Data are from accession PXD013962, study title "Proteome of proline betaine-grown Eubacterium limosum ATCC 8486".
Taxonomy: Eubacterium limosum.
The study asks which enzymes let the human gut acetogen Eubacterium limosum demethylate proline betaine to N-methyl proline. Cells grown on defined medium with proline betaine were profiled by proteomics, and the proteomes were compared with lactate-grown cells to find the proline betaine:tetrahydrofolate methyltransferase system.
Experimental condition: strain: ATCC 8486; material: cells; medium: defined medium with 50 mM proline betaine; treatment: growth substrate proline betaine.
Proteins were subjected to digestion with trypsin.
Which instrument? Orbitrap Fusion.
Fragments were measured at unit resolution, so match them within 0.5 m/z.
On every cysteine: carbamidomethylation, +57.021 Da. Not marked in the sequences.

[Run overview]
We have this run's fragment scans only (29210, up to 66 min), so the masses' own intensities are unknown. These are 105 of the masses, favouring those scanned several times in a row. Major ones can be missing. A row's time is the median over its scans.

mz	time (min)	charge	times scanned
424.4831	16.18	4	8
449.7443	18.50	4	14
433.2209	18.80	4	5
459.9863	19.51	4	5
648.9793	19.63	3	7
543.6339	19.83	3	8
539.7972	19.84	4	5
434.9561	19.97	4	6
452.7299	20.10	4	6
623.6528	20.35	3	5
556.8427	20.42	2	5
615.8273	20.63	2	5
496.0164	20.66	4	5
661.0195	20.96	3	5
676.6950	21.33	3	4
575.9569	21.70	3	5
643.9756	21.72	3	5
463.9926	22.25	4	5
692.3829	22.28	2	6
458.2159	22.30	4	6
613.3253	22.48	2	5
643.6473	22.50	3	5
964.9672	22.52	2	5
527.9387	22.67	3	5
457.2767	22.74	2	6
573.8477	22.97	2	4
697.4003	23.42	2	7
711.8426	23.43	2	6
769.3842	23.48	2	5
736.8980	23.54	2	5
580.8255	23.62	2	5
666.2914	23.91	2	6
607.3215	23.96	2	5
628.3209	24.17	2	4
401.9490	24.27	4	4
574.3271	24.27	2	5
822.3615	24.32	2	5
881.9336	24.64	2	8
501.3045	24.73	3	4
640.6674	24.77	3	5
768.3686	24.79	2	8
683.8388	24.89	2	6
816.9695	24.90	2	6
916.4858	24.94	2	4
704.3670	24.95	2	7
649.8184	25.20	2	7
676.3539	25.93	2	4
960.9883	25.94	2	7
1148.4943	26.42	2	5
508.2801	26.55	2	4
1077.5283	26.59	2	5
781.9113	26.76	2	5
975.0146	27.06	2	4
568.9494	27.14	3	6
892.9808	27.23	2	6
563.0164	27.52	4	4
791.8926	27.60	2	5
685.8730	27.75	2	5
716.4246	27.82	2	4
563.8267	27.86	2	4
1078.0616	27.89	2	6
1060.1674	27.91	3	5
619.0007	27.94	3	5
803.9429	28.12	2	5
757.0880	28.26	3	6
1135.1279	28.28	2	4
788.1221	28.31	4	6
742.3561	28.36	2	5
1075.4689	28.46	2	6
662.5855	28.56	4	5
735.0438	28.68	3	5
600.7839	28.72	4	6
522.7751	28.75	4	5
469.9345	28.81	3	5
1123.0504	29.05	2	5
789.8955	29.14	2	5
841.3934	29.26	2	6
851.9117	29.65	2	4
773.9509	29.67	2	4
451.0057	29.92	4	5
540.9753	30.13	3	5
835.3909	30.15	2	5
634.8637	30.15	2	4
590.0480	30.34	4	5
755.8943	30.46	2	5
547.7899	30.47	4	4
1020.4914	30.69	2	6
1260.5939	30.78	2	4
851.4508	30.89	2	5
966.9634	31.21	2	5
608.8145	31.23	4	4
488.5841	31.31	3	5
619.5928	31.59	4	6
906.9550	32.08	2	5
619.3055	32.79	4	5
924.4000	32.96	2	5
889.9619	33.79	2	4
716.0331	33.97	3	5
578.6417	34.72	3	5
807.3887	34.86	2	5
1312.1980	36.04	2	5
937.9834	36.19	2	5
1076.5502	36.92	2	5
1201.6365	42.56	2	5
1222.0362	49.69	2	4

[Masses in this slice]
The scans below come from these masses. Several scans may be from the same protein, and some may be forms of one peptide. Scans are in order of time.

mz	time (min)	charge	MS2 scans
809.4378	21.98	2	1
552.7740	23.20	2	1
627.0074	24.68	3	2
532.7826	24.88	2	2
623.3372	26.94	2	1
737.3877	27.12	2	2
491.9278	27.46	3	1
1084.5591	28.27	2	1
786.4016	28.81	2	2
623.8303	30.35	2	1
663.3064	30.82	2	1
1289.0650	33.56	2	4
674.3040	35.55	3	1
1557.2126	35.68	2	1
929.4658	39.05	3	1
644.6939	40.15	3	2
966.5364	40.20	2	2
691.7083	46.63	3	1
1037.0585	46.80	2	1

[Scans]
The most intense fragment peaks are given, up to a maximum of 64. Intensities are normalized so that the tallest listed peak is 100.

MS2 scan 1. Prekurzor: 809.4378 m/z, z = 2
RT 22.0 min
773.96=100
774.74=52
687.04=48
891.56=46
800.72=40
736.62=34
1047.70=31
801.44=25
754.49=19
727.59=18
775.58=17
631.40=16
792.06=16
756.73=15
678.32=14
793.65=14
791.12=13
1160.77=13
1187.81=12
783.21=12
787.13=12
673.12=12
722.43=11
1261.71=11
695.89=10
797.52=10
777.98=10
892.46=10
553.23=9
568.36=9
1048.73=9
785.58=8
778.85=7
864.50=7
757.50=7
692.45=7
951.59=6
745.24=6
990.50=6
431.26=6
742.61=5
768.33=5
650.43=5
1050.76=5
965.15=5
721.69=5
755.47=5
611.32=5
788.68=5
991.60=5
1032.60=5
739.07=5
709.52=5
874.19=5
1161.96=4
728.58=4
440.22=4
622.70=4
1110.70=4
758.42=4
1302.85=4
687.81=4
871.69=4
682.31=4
Peak annotations: y4 = 431.26, b4-H2O = 440.22, y5 = 568.36, b6-NH3 = 611.32, y12(2+) = 631.40, y6-NH3 = 650.43, b13(2+) or y13-H2O(2+) = 687.04, y13(2+) = 695.89, b7-H2O = 709.52, b7 = 727.59, b7 iso1 = 728.58, b14(2+) = 736.62, y7 = 754.49, y7 iso1 = 755.47, precursor-H2O(2+) = 800.72, b8 = 864.50, y8 = 891.56, y8 iso1 = 892.46, b9 = 951.59, b10-H2O = 1032.60, y10 = 1047.70, y10 iso1 = 1048.73, b10 = 1050.76, y11 = 1160.77, y11 iso1 = 1161.96, b11 = 1187.81, y12 = 1261.71
Top hit: NLETLGVHSVHNAVK (99%)
Source protein: Phosphonoacetaldehyde hydrolase (phnX, A0AAC9QWH4)

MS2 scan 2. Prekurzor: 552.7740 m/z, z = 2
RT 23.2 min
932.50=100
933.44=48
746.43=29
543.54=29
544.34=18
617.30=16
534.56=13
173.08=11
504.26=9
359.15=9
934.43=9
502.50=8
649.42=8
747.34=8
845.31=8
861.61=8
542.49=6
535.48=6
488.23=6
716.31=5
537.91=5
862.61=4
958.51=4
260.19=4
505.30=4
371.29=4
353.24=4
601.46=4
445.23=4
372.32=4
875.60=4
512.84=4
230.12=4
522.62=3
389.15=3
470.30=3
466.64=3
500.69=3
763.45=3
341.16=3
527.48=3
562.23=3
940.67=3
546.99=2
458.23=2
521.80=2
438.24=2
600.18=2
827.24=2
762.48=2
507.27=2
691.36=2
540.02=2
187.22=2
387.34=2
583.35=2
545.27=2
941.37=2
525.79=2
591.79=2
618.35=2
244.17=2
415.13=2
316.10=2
Peak annotations: b2 = 173.08, b3 = 230.12, y2 = 260.19, b4-H2O = 341.16, b4 = 359.15, y3-H2O = 371.29, y3 = 389.15, y7(2+) = 438.24, b5 = 488.23, y9(2+) = 502.50, y4 = 504.26, y4 iso1 = 505.30, precursor-H2O(2+) = 543.54, y5 = 617.30, y5 iso1 = 618.35, b7 = 716.31, y6 = 746.43, y6 iso1 = 747.34, b8 = 845.31, y8 = 932.50, y8 iso1 = 933.44, b9-NH3 = 941.37, b9 = 958.51
Top hit: TAGEEIN(+0.98)ELK (99%)
Source protein: Cell division protein ZapA (zapA, A0ABT5UMP5)

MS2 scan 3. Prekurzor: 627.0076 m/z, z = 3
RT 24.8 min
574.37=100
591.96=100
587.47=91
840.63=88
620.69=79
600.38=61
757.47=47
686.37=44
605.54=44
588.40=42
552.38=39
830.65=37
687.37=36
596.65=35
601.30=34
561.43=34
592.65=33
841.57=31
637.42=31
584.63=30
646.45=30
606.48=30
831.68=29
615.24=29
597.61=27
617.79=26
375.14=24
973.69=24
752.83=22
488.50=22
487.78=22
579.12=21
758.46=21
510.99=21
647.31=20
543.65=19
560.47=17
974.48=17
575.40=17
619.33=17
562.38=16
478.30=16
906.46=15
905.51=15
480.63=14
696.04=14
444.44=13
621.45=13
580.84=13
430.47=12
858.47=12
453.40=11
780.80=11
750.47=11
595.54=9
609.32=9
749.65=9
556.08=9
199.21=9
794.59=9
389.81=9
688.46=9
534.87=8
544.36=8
Peak annotations: nothing assigned
Top hit: unknown

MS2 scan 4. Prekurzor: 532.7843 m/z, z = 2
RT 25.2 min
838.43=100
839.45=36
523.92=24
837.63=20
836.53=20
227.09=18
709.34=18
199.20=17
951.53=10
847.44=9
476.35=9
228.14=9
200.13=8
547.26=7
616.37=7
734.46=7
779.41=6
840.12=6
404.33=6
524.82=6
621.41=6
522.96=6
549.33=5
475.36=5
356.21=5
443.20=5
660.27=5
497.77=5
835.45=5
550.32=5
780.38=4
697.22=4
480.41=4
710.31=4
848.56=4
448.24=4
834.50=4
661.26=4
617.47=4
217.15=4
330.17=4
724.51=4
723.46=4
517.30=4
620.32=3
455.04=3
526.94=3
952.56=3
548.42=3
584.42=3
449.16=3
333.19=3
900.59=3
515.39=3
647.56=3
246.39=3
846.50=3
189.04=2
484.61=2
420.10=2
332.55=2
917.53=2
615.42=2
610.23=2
Peak annotations: a2 = 199.20, b2 = 227.09, y3 = 333.19, b3 = 356.21, y8(2+) = 476.35, precursor-H2O(2+) = 523.92, y6 = 709.34, y6 iso1 = 710.31, y7 = 838.43, y7 iso1 = 839.45, y8 = 951.53, y8 iso1 = 952.56
Top hit: ILENDFSVK (85%)
Source protein: Cell division protein ZapA (zapA, A0ABT5UMP5)

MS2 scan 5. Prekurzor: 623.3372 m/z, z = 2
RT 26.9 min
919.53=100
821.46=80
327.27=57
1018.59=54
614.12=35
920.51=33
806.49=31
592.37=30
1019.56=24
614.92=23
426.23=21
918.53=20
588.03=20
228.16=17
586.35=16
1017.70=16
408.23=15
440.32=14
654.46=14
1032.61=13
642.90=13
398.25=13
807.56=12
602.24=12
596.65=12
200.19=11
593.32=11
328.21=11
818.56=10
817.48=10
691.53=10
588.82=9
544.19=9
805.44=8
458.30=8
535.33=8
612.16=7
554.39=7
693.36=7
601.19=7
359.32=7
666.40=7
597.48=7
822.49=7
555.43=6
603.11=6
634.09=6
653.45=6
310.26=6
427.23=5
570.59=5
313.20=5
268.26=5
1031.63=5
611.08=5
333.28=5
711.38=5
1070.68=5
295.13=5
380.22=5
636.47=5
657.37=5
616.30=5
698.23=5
Peak annotations: nothing assigned
Top hit: unknown

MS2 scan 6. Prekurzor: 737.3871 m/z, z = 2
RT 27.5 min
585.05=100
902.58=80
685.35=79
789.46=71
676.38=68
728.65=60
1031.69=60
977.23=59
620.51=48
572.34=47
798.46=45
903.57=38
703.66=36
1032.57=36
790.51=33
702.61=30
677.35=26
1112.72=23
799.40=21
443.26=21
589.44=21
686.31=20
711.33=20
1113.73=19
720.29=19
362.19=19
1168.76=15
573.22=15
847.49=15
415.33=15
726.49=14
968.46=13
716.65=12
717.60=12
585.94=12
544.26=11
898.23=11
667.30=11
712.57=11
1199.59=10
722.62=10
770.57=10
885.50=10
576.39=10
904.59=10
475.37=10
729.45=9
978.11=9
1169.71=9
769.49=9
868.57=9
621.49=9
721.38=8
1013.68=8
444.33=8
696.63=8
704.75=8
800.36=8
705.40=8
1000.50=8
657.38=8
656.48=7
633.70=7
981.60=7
Peak annotations: y3 = 362.19, a4 = 415.33, b4 = 443.26, b4 iso1 = 444.33, y4 = 475.37, a5 = 544.26, b5 = 572.34, b5 iso1 = 573.22, y10(2+) = 585.05, y5 = 589.44, y11(2+) = 620.51, a6 = 657.38, b6-H2O = 667.30, y6 = 676.38, y6 iso1 = 677.35, b6 = 685.35, b6 iso1 = 686.31, precursor-H2O(2+) = 728.65, y7 = 789.46, y7 iso1 = 790.51, b7 = 798.46, b7 iso1 = 799.40, b8 = 885.50, y8 = 902.58, y8 iso1 = 903.57, b9-H2O = 981.60, y9 = 1031.69, y9 iso1 = 1032.57, b10 = 1112.72, b10 iso1 = 1113.73, y10 = 1168.76, y10 iso1 = 1169.71, b11 = 1199.59
Top hit: SFAHEIISNLSQK (99%)
Source protein: Sugar-binding transcriptional regulator (B2M23_00930, A0AAC9W1T3)

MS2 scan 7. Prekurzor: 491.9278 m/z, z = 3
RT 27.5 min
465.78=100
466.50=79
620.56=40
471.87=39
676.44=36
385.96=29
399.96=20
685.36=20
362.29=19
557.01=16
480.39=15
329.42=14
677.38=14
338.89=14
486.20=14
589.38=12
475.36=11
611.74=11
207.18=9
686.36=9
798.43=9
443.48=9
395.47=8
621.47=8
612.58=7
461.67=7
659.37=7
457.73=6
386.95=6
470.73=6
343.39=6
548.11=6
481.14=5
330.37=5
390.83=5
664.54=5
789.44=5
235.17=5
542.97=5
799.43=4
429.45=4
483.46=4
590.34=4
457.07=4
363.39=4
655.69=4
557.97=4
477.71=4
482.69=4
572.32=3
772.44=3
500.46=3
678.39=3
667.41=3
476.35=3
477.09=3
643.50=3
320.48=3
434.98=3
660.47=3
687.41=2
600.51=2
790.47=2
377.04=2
The same neutral mass as scan 6, in a different charge state and at about the same time. The peaks in common include scan 6's b6, b7, y3, y4, y5, y6, y7 and y11(2+).
Peak annotations: a2 = 207.18, b2 = 235.17, y6(2+) = 338.89, y3 = 362.29, y3 iso1 = 363.39, y7(2+) = 395.47, b7(2+) = 399.96, b8(2+) = 443.48, y4 = 475.36, y4 iso1 = 476.35, precursor-H2O(3+) = 486.20, b9(2+) = 500.46, b10(2+) = 557.01, y5 = 589.38, y5 iso1 = 590.34, b11(2+) = 600.51, y11(2+) = 620.56, b12(2+) = 664.54, b6-H2O = 667.41, y6 = 676.44, y6 iso1 = 677.38, b6 = 685.36, b6 iso1 = 686.36, y7 = 789.44, y7 iso1 = 790.47, b7 = 798.43, b7 iso1 = 799.43
Top hit: SFAHEIISNLSQK (99%)
Source protein: Sugar-binding transcriptional regulator (B2M23_00930, A0AAC9W1T3)

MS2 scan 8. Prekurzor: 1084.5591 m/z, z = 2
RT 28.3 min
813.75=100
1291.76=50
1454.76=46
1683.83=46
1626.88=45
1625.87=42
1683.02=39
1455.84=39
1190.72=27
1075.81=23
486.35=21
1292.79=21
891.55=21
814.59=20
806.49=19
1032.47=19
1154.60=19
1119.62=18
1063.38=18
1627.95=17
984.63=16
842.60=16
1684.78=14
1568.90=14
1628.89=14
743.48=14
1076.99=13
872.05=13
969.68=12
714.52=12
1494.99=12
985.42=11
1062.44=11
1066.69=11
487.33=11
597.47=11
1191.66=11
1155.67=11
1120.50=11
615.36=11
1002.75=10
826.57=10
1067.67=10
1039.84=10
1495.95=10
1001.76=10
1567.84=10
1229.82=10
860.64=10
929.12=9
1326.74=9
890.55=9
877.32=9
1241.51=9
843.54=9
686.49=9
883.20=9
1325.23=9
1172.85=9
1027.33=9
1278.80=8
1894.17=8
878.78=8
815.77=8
Peak annotations: b5 or y4 = 486.35, y5-H2O = 597.47, y5 = 615.36, a7 = 686.49, b7 = 714.52, y6 = 743.48, y7 = 890.55, y15(2+) = 891.55, y17(2+) = 984.63, precursor-H2O(2+) = 1075.81, y9 = 1119.62, y9 iso1 = 1120.50, y10 = 1190.72, y10 iso1 = 1191.66, b12 = 1278.80, y11 = 1291.76, y11 iso1 = 1292.79, y12 = 1454.76, y12 iso1 = 1455.84, y13 = 1567.84, y14 = 1683.02, y14 iso1 = 1683.83
Top hit: VTGEVDIYTATQFKEPIEK (99%)
Source protein: Anti-sigma factor antagonist (B2M23_11780, A0AAC9QUH5)

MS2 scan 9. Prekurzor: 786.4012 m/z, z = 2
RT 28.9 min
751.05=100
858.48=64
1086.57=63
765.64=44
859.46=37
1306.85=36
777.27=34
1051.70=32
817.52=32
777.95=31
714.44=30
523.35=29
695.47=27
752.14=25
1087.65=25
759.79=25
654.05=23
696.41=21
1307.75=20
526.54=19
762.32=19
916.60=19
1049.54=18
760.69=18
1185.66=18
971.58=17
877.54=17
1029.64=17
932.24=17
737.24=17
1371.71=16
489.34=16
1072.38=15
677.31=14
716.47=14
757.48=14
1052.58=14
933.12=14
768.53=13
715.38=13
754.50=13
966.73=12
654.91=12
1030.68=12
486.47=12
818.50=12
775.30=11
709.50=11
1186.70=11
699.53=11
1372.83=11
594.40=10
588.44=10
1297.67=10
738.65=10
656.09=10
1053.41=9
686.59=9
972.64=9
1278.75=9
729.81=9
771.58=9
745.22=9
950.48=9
Against scan 8, the neutral mass is about 596.32 Da lighter. The peaks in common include that scan's b7 and b12. Shifted by that mass: that scan's y9 to 523.35 (y4 here), y10 to 594.40 (y5 here), y11 to 695.47 (y6 here), y12 to 858.48 (y7 here), y13 to 971.58 (y8 here).
Peak annotations: y8(2+) or b5 = 486.47, y4 = 523.35, y5 = 594.40, y12(2+) = 686.59, y6 = 695.47, b7 = 714.44, b7 iso1 = 715.38, precursor-H2O(2+) = 777.27, y7 = 858.48, y7 iso1 = 859.46, b8 = 877.54, y8 = 971.58, y8 iso1 = 972.64, b10 = 1049.54, y9 = 1086.57, y9 iso1 = 1087.65, y10 = 1185.66, y10 iso1 = 1186.70, b12 = 1278.75, y11-NH3 = 1297.67, y12 = 1371.71, y12 iso1 = 1372.83
Top hit: VTGEVDIYTATQFK (99%)
Source protein: Anti-sigma factor antagonist (B2M23_11780, A0AAC9QUH5)

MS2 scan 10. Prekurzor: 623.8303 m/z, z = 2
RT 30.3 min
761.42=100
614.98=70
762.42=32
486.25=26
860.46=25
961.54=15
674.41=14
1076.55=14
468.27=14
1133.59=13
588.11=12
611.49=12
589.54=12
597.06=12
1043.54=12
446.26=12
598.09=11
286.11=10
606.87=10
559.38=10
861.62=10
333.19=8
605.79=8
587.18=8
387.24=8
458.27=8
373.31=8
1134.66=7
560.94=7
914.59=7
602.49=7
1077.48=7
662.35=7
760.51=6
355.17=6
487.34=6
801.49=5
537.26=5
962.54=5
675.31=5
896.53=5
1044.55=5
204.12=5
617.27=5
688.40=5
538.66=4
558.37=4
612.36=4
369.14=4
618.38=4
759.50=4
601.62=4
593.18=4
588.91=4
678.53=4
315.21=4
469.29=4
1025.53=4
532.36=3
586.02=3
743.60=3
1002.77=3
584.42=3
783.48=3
Peak annotations: y2 = 204.12, b3 = 286.11, y3-H2O = 315.21, y3 = 333.19, b4-H2O = 369.14, b4 = 387.24, y4 = 446.26, a5 = 458.27, b5-H2O = 468.27, b5 = 486.25, b5 iso1 = 487.34, y5 = 559.38, precursor-H2O(2+) = 614.98, y6 = 674.41, y6 iso1 = 675.31, b7 = 688.40, y7 = 761.42, y7 iso1 = 762.42, b8-H2O = 783.48, b8 = 801.49, y8 = 860.46, y8 iso1 = 861.62, b9-H2O = 896.53, b9 = 914.59, y9 = 961.54, y9 iso1 = 962.54, b10-H2O = 1025.53, b10 = 1043.54, b10 iso1 = 1044.55, y10 = 1076.55, y10 iso1 = 1077.48, y11 = 1133.59, y11 iso1 = 1134.66
Top hit: IGDTVSDILEGK (99%)
Source protein: Phosphonoacetaldehyde hydrolase (phnX, A0AAC9QWH4)

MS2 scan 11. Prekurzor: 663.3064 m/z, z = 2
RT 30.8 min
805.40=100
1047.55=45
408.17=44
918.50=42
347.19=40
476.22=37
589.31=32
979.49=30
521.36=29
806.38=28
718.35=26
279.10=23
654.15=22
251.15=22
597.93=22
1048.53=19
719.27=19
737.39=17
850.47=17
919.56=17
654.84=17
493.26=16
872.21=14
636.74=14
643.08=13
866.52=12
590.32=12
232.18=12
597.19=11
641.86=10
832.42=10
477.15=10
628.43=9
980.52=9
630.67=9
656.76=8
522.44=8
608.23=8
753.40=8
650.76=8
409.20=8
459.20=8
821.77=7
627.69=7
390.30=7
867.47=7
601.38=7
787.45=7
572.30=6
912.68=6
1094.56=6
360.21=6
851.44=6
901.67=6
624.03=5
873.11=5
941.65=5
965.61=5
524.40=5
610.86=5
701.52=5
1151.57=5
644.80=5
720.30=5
Peak annotations: y2 = 232.18, a2 = 251.15, b2 = 279.10, y3 = 347.19, b3-H2O = 390.30, b3 = 408.17, b3 iso1 = 409.20, y4-NH3 = 459.20, y4 = 476.22, y4 iso1 = 477.15, a4 = 493.26, b4 = 521.36, b4 iso1 = 522.44, y9(2+) = 524.40, y5-NH3 = 572.30, y5 = 589.31, y10(2+) = 597.93, b5 = 608.23, precursor-H2O(2+) = 654.15, y6 = 718.35, b6 = 737.39, y7-H2O = 787.45, y7 = 805.40, y7 iso1 = 806.38, b7-H2O = 832.42, b7 = 850.47, b7 iso1 = 851.44, y8 = 918.50, y8 iso1 = 919.56, b8 = 979.49, b8 iso1 = 980.52, y9 = 1047.55, y9 iso1 = 1048.53, b9 = 1094.56, b10 = 1151.57
Top hit: MFEISELEN(+0.98)GR (99%)
Source protein: Anti-sigma factor antagonist (B2M23_11780, A0AAC9QUH5)

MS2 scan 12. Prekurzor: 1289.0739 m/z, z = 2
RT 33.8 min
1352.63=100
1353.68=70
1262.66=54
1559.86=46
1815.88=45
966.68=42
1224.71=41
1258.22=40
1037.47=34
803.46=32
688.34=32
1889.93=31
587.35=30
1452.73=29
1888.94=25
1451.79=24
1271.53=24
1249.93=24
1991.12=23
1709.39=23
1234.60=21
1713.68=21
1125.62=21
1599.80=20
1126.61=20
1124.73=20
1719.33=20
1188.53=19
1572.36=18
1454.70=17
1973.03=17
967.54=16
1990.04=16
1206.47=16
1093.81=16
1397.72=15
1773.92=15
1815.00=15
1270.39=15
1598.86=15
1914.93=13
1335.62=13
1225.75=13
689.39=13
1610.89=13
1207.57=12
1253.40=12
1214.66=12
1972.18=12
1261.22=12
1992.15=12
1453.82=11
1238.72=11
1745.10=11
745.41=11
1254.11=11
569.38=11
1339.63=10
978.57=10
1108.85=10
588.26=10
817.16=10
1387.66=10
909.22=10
Peak annotations: nothing assigned
Top hit: unassigned

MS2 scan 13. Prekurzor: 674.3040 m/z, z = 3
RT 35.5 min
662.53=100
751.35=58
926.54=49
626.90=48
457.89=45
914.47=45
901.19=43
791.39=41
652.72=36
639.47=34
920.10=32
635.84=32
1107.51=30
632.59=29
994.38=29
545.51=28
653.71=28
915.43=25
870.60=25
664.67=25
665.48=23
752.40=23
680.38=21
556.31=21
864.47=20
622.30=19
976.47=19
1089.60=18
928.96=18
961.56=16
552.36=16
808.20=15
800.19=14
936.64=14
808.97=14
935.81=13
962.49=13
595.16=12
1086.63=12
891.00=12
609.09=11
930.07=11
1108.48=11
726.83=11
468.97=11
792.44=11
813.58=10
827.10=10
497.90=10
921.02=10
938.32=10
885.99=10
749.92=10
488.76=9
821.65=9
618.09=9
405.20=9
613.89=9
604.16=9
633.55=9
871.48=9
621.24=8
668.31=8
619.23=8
Peak annotations: y3 = 405.20, y7(2+) = 457.89, b9(2+) = 497.90, y4 = 552.36, b11-H2O(2+) = 626.90, b11(2+) = 635.84, b12-H2O(2+) = 662.53, y5 = 680.38, y6 = 751.35, y6 iso1 = 752.40, y15(2+) = 901.19, y7 = 914.47, y7 iso1 = 915.43, b9 = 994.38, b10 = 1107.51, b10 iso1 = 1108.48
Top hit: GYTEEDIDALYAQFEEK (99%)
Source protein: Phosphonoacetaldehyde hydrolase (phnX, A0AAC9QWH4)

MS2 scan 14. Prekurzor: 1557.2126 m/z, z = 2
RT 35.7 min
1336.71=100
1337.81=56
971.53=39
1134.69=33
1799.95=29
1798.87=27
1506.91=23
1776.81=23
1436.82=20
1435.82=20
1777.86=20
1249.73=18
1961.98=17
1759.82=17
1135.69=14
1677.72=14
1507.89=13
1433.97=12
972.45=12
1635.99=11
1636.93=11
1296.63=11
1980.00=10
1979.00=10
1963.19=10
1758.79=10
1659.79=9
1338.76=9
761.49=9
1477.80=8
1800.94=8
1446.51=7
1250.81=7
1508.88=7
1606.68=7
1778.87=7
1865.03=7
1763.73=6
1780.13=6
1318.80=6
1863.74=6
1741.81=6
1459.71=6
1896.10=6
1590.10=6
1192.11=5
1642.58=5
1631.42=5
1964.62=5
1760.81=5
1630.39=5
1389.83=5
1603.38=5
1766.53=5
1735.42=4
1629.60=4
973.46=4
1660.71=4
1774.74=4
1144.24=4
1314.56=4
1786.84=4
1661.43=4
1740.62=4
Peak annotations: nothing assigned
Top hit: none found

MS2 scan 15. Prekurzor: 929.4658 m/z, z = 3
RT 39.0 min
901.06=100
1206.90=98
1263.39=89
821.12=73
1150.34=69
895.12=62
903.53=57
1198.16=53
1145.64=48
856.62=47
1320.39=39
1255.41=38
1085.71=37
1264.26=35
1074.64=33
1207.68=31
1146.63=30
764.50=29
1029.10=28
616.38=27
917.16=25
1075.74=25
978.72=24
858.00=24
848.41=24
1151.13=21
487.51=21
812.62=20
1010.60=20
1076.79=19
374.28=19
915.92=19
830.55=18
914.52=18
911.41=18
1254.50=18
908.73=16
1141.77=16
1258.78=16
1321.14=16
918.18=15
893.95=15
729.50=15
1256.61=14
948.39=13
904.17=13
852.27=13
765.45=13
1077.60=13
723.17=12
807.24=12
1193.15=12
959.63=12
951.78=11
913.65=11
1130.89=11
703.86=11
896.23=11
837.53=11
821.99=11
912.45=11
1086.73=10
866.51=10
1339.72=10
Peak annotations: nothing assigned
Top hit: no confident match

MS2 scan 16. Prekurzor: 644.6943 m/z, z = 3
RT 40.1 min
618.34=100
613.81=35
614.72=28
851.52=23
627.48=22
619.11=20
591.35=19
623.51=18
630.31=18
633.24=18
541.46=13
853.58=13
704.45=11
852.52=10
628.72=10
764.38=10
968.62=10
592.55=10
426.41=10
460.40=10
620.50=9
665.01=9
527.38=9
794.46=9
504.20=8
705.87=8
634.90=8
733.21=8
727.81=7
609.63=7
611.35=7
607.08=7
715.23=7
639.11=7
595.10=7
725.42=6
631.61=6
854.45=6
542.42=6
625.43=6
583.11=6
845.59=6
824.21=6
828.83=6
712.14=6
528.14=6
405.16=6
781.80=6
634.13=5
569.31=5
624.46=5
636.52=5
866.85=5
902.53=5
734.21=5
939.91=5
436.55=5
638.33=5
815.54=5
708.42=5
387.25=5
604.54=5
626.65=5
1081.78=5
Peak annotations: y3-H2O = 387.25, y3 = 405.16, y7(2+) = 426.41, y4 = 504.20, b10(2+) or a5 = 541.46, b5 = 569.31, y10(2+) = 604.54, y6 = 704.45, b7 = 725.42, b14(2+) = 764.38, y7 = 851.52, y7 iso1 = 852.52, y15(2+) = 853.58, b9 = 968.62, b10 = 1081.78
Top hit: LLQLTGVDQIFSIVEEK (99%)
Source protein: Anti-sigma factor antagonist (B2M23_11780, A0AAC9QUH5)

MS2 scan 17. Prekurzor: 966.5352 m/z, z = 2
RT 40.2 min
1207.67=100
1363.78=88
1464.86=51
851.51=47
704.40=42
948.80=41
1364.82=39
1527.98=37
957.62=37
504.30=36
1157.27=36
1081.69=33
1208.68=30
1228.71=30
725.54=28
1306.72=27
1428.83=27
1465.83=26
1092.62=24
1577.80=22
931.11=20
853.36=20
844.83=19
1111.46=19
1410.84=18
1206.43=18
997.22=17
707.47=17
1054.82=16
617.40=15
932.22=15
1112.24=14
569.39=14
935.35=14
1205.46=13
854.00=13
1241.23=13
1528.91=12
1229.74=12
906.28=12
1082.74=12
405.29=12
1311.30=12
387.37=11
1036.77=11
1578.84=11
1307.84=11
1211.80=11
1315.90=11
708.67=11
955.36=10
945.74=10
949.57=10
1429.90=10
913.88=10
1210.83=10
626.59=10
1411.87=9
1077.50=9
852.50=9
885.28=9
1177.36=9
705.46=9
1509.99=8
The same neutral mass as scan 16, at another charge and at about the same time. Shared peaks include scan 16's b5, b7, b10, y3, y4, y6 and y7.
Peak annotations: y3 = 405.29, y4 = 504.30, b5 = 569.39, y5 = 617.40, y6 = 704.40, y6 iso1 = 705.46, b7-H2O = 707.47, b7 = 725.54, y7 = 851.51, y7 iso1 = 852.50, precursor-H2O(2+) = 957.62, b10 = 1081.69, b10 iso1 = 1082.74, y9 = 1092.62, y10 = 1207.67, y10 iso1 = 1208.68, b11-NH3 = 1211.80, b11 = 1228.71, b11 iso1 = 1229.74, y11 = 1306.72, y11 iso1 = 1307.84, b12 = 1315.90, y12 = 1363.78, y12 iso1 = 1364.82, b13-H2O = 1410.84, b13 = 1428.83, b13 iso1 = 1429.90, y13 = 1464.86, y13 iso1 = 1465.83, b14-H2O = 1509.99, b14 = 1527.98, b14 iso1 = 1528.91, y14 = 1577.80, y14 iso1 = 1578.84
Top hit: LLQLTGVDQIFSIVEEK (99%)
Source protein: Anti-sigma factor antagonist (B2M23_11780, A0AAC9QUH5)

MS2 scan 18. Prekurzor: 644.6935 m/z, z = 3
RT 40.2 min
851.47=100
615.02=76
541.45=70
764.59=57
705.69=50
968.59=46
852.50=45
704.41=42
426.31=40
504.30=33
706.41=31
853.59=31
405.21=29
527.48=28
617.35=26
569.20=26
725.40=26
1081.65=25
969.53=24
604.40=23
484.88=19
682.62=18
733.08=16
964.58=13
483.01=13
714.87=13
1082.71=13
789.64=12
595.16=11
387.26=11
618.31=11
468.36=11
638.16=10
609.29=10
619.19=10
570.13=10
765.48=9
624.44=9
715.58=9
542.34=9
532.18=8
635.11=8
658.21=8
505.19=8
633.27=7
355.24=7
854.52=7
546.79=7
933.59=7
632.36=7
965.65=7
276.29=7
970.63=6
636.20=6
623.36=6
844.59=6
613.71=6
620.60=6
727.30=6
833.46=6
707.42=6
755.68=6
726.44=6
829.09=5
The same precursor as scan 16 and at about the same time. The peaks in common include that scan's b10, b14(2+), y3, y4, y6, y7, y7(2+) and y10(2+).
Peak annotations: y2 = 276.29, b3 = 355.24, y3-H2O = 387.26, y3 = 405.21, y7(2+) = 426.31, b4 = 468.36, y8(2+) = 483.01, b9(2+) = 484.88, y4 = 504.30, y4 iso1 = 505.19, b10(2+) = 541.45, y9(2+) = 546.79, y10(2+) = 604.40, b6-NH3 = 609.29, b11(2+) = 615.02, y5 = 617.35, y5 iso1 = 618.31, y12(2+) = 682.62, y6 = 704.41, b13(2+) = 714.87, b7 = 725.40, b7 iso1 = 726.44, y13(2+) = 733.08, b14(2+) = 764.59, y14(2+) = 789.64, b15(2+) = 829.09, y7-H2O = 833.46, y15-H2O(2+) = 844.59, y7 = 851.47, y7 iso1 = 852.50, y8 = 964.58, y8 iso1 = 965.65, b9 = 968.59, b9 iso1 = 969.53, b10 = 1081.65, b10 iso1 = 1082.71
Top hit: LLQLTGVDQIFSIVEEK (99%)
Source protein: Anti-sigma factor antagonist (B2M23_11780, A0AAC9QUH5)

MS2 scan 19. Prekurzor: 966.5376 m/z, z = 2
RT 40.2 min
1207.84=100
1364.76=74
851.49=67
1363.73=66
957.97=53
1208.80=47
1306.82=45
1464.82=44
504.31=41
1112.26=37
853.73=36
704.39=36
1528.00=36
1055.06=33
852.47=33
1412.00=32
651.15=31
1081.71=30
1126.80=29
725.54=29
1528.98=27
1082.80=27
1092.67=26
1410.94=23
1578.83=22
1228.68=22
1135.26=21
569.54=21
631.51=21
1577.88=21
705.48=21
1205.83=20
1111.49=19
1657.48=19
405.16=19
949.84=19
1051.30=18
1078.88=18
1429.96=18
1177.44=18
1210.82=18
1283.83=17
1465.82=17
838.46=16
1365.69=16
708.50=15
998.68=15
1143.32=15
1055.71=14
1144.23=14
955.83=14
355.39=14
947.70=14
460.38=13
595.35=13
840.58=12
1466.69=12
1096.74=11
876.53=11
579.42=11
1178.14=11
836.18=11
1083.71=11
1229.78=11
The same neutral mass as scan 16, in a different charge state and at about the same time. Shared peaks include that scan's b5, b7, b10, y3, y4, y6, y7 and y15(2+).
Peak annotations: b3 = 355.39, y3 = 405.16, y4 = 504.31, b5 = 569.54, y6 = 704.39, y6 iso1 = 705.48, b7-NH3 = 708.50, b7 = 725.54, b8 = 840.58, y7 = 851.49, y7 iso1 = 852.47, y15(2+) = 853.73, precursor-H2O(2+) = 957.97, b10 = 1081.71, y9 = 1092.67, y10 = 1207.84, y10 iso1 = 1208.80, b11-H2O = 1210.82, b11 = 1228.68, b11 iso1 = 1229.78, y11 = 1306.82, y12 = 1363.73, b13-H2O = 1410.94, y13 = 1464.82, y13 iso1 = 1465.82, b14 = 1528.00, b14 iso1 = 1528.98, y14 = 1577.88, y14 iso1 = 1578.83
Top hit: LLQLTGVDQIFSIVEEK (99%)
Source protein: Anti-sigma factor antagonist (B2M23_11780, A0AAC9QUH5)

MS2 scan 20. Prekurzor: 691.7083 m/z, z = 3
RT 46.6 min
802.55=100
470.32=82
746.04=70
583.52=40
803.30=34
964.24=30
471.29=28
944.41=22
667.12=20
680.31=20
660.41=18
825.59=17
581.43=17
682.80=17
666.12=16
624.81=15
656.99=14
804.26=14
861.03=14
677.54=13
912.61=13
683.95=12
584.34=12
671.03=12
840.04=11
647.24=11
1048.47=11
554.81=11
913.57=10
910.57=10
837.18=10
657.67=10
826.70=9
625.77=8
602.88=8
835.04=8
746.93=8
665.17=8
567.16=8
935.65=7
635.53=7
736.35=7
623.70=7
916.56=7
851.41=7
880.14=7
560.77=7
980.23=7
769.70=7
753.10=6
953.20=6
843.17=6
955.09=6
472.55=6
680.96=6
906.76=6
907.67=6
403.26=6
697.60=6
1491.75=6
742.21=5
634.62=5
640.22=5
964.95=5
Peak annotations: y4 = 470.32, y4 iso1 = 471.29, b11(2+) = 581.43, y5 = 583.52, y5 iso1 = 584.34, b12(2+) = 624.81, b13-H2O(2+) = 680.31, b14(2+) = 746.04, b15(2+) = 802.55, y7 = 825.59, y7 iso1 = 826.70, y15(2+) = 880.14, y8 = 912.61, y17(2+) = 944.41, b18-H2O(2+) = 955.09, b18(2+) = 964.24, b10 = 1048.47
Top hit: DAGADYVIQDLSELIPLIK (90%)
Source protein: Phosphonoacetaldehyde hydrolase (phnX, A0AAC9QWH4)

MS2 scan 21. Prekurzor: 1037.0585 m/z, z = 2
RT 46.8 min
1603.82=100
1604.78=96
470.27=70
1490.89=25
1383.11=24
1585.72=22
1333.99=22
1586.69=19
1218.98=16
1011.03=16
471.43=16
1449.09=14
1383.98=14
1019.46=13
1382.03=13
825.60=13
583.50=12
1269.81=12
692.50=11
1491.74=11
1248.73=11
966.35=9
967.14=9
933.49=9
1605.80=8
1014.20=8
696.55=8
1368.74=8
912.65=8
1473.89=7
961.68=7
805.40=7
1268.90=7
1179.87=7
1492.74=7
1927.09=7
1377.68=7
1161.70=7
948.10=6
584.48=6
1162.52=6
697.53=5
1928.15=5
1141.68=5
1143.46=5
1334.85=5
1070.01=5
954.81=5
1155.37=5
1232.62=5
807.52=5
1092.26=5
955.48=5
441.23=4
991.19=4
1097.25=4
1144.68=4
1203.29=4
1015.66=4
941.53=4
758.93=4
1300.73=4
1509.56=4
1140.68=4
Same neutral mass as scan 20, at another charge and at about the same time. The peaks in common include scan 20's y4, y5, y7 and y8.
Peak annotations: y4 = 470.27, y4 iso1 = 471.43, y5 = 583.50, y5 iso1 = 584.48, b7 = 692.50, y6 = 696.55, b8 = 805.40, y7-H2O = 807.52, y7 = 825.60, y8 = 912.65, b9 = 933.49, y10 = 1140.68, b11-H2O = 1143.46, b11 = 1161.70, b12 = 1248.73, y11 = 1268.90, b13 = 1377.68, y12 = 1382.03, b14-NH3 = 1473.89, b14 = 1490.89, b14 iso1 = 1491.74, b15-H2O = 1585.72, b15-H2O iso1 = 1586.69, b15 = 1603.82, b15 iso1 = 1604.78, b18 = 1927.09, b18 iso1 = 1928.15
Top hit: DAGADYVIQDLSELIPLIK (99%)
Source protein: Phosphonoacetaldehyde hydrolase (phnX, A0AAC9QWH4)

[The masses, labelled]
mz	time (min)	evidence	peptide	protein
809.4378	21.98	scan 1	NLETLGVHSVHNAVK	phnX
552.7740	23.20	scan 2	TAGEEIN(+0.98)ELK	zapA
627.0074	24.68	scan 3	unlabelled	-
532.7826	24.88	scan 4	ILENDFSVK	zapA
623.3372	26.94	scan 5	unlabelled	-
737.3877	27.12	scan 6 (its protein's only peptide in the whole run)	SFAHEIISNLSQK	Sugar-binding transcriptional regulator (A0AAC9W1T3) (rests on one peptide)
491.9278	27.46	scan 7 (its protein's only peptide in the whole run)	SFAHEIISNLSQK	Sugar-binding transcriptional regulator (A0AAC9W1T3) (rests on one peptide)
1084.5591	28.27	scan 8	VTGEVDIYTATQFKEPIEK	Anti-sigma factor antagonist (A0AAC9QUH5)
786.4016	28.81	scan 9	VTGEVDIYTATQFK	Anti-sigma factor antagonist (A0AAC9QUH5)
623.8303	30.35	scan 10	IGDTVSDILEGK	phnX
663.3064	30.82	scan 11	MFEISELEN(+0.98)GR	Anti-sigma factor antagonist (A0AAC9QUH5)
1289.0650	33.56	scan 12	unlabelled	-
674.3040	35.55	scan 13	GYTEEDIDALYAQFEEK	phnX
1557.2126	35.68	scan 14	unlabelled	-
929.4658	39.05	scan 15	unlabelled	-
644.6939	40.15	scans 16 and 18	LLQLTGVDQIFSIVEEK	Anti-sigma factor antagonist (A0AAC9QUH5)
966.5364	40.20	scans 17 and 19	LLQLTGVDQIFSIVEEK	Anti-sigma factor antagonist (A0AAC9QUH5)
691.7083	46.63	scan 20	DAGADYVIQDLSELIPLIK	phnX
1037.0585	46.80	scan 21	DAGADYVIQDLSELIPLIK	phnX

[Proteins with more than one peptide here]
- Scans 1, 10, 13, 20 and 21: 4 peptides of Phosphonoacetaldehyde hydrolase (phnX, A0AAC9QWH4). These scans cover residues 76-92, 169-195 and 239-257 of its 262 residues.
- Scans 2 and 4: 2 peptides of Cell division protein ZapA (zapA, A0ABT5UMP5). These scans cover residues 12-20 and 96-105 of its 194 residues.
- Scans 8, 9, 11, 16, 17, 18 and 19: 4 peptides of Anti-sigma factor antagonist (B2M23_11780, A0AAC9QUH5). These scans cover residues 1-11, 16-34 and 87-103 of its 103 residues.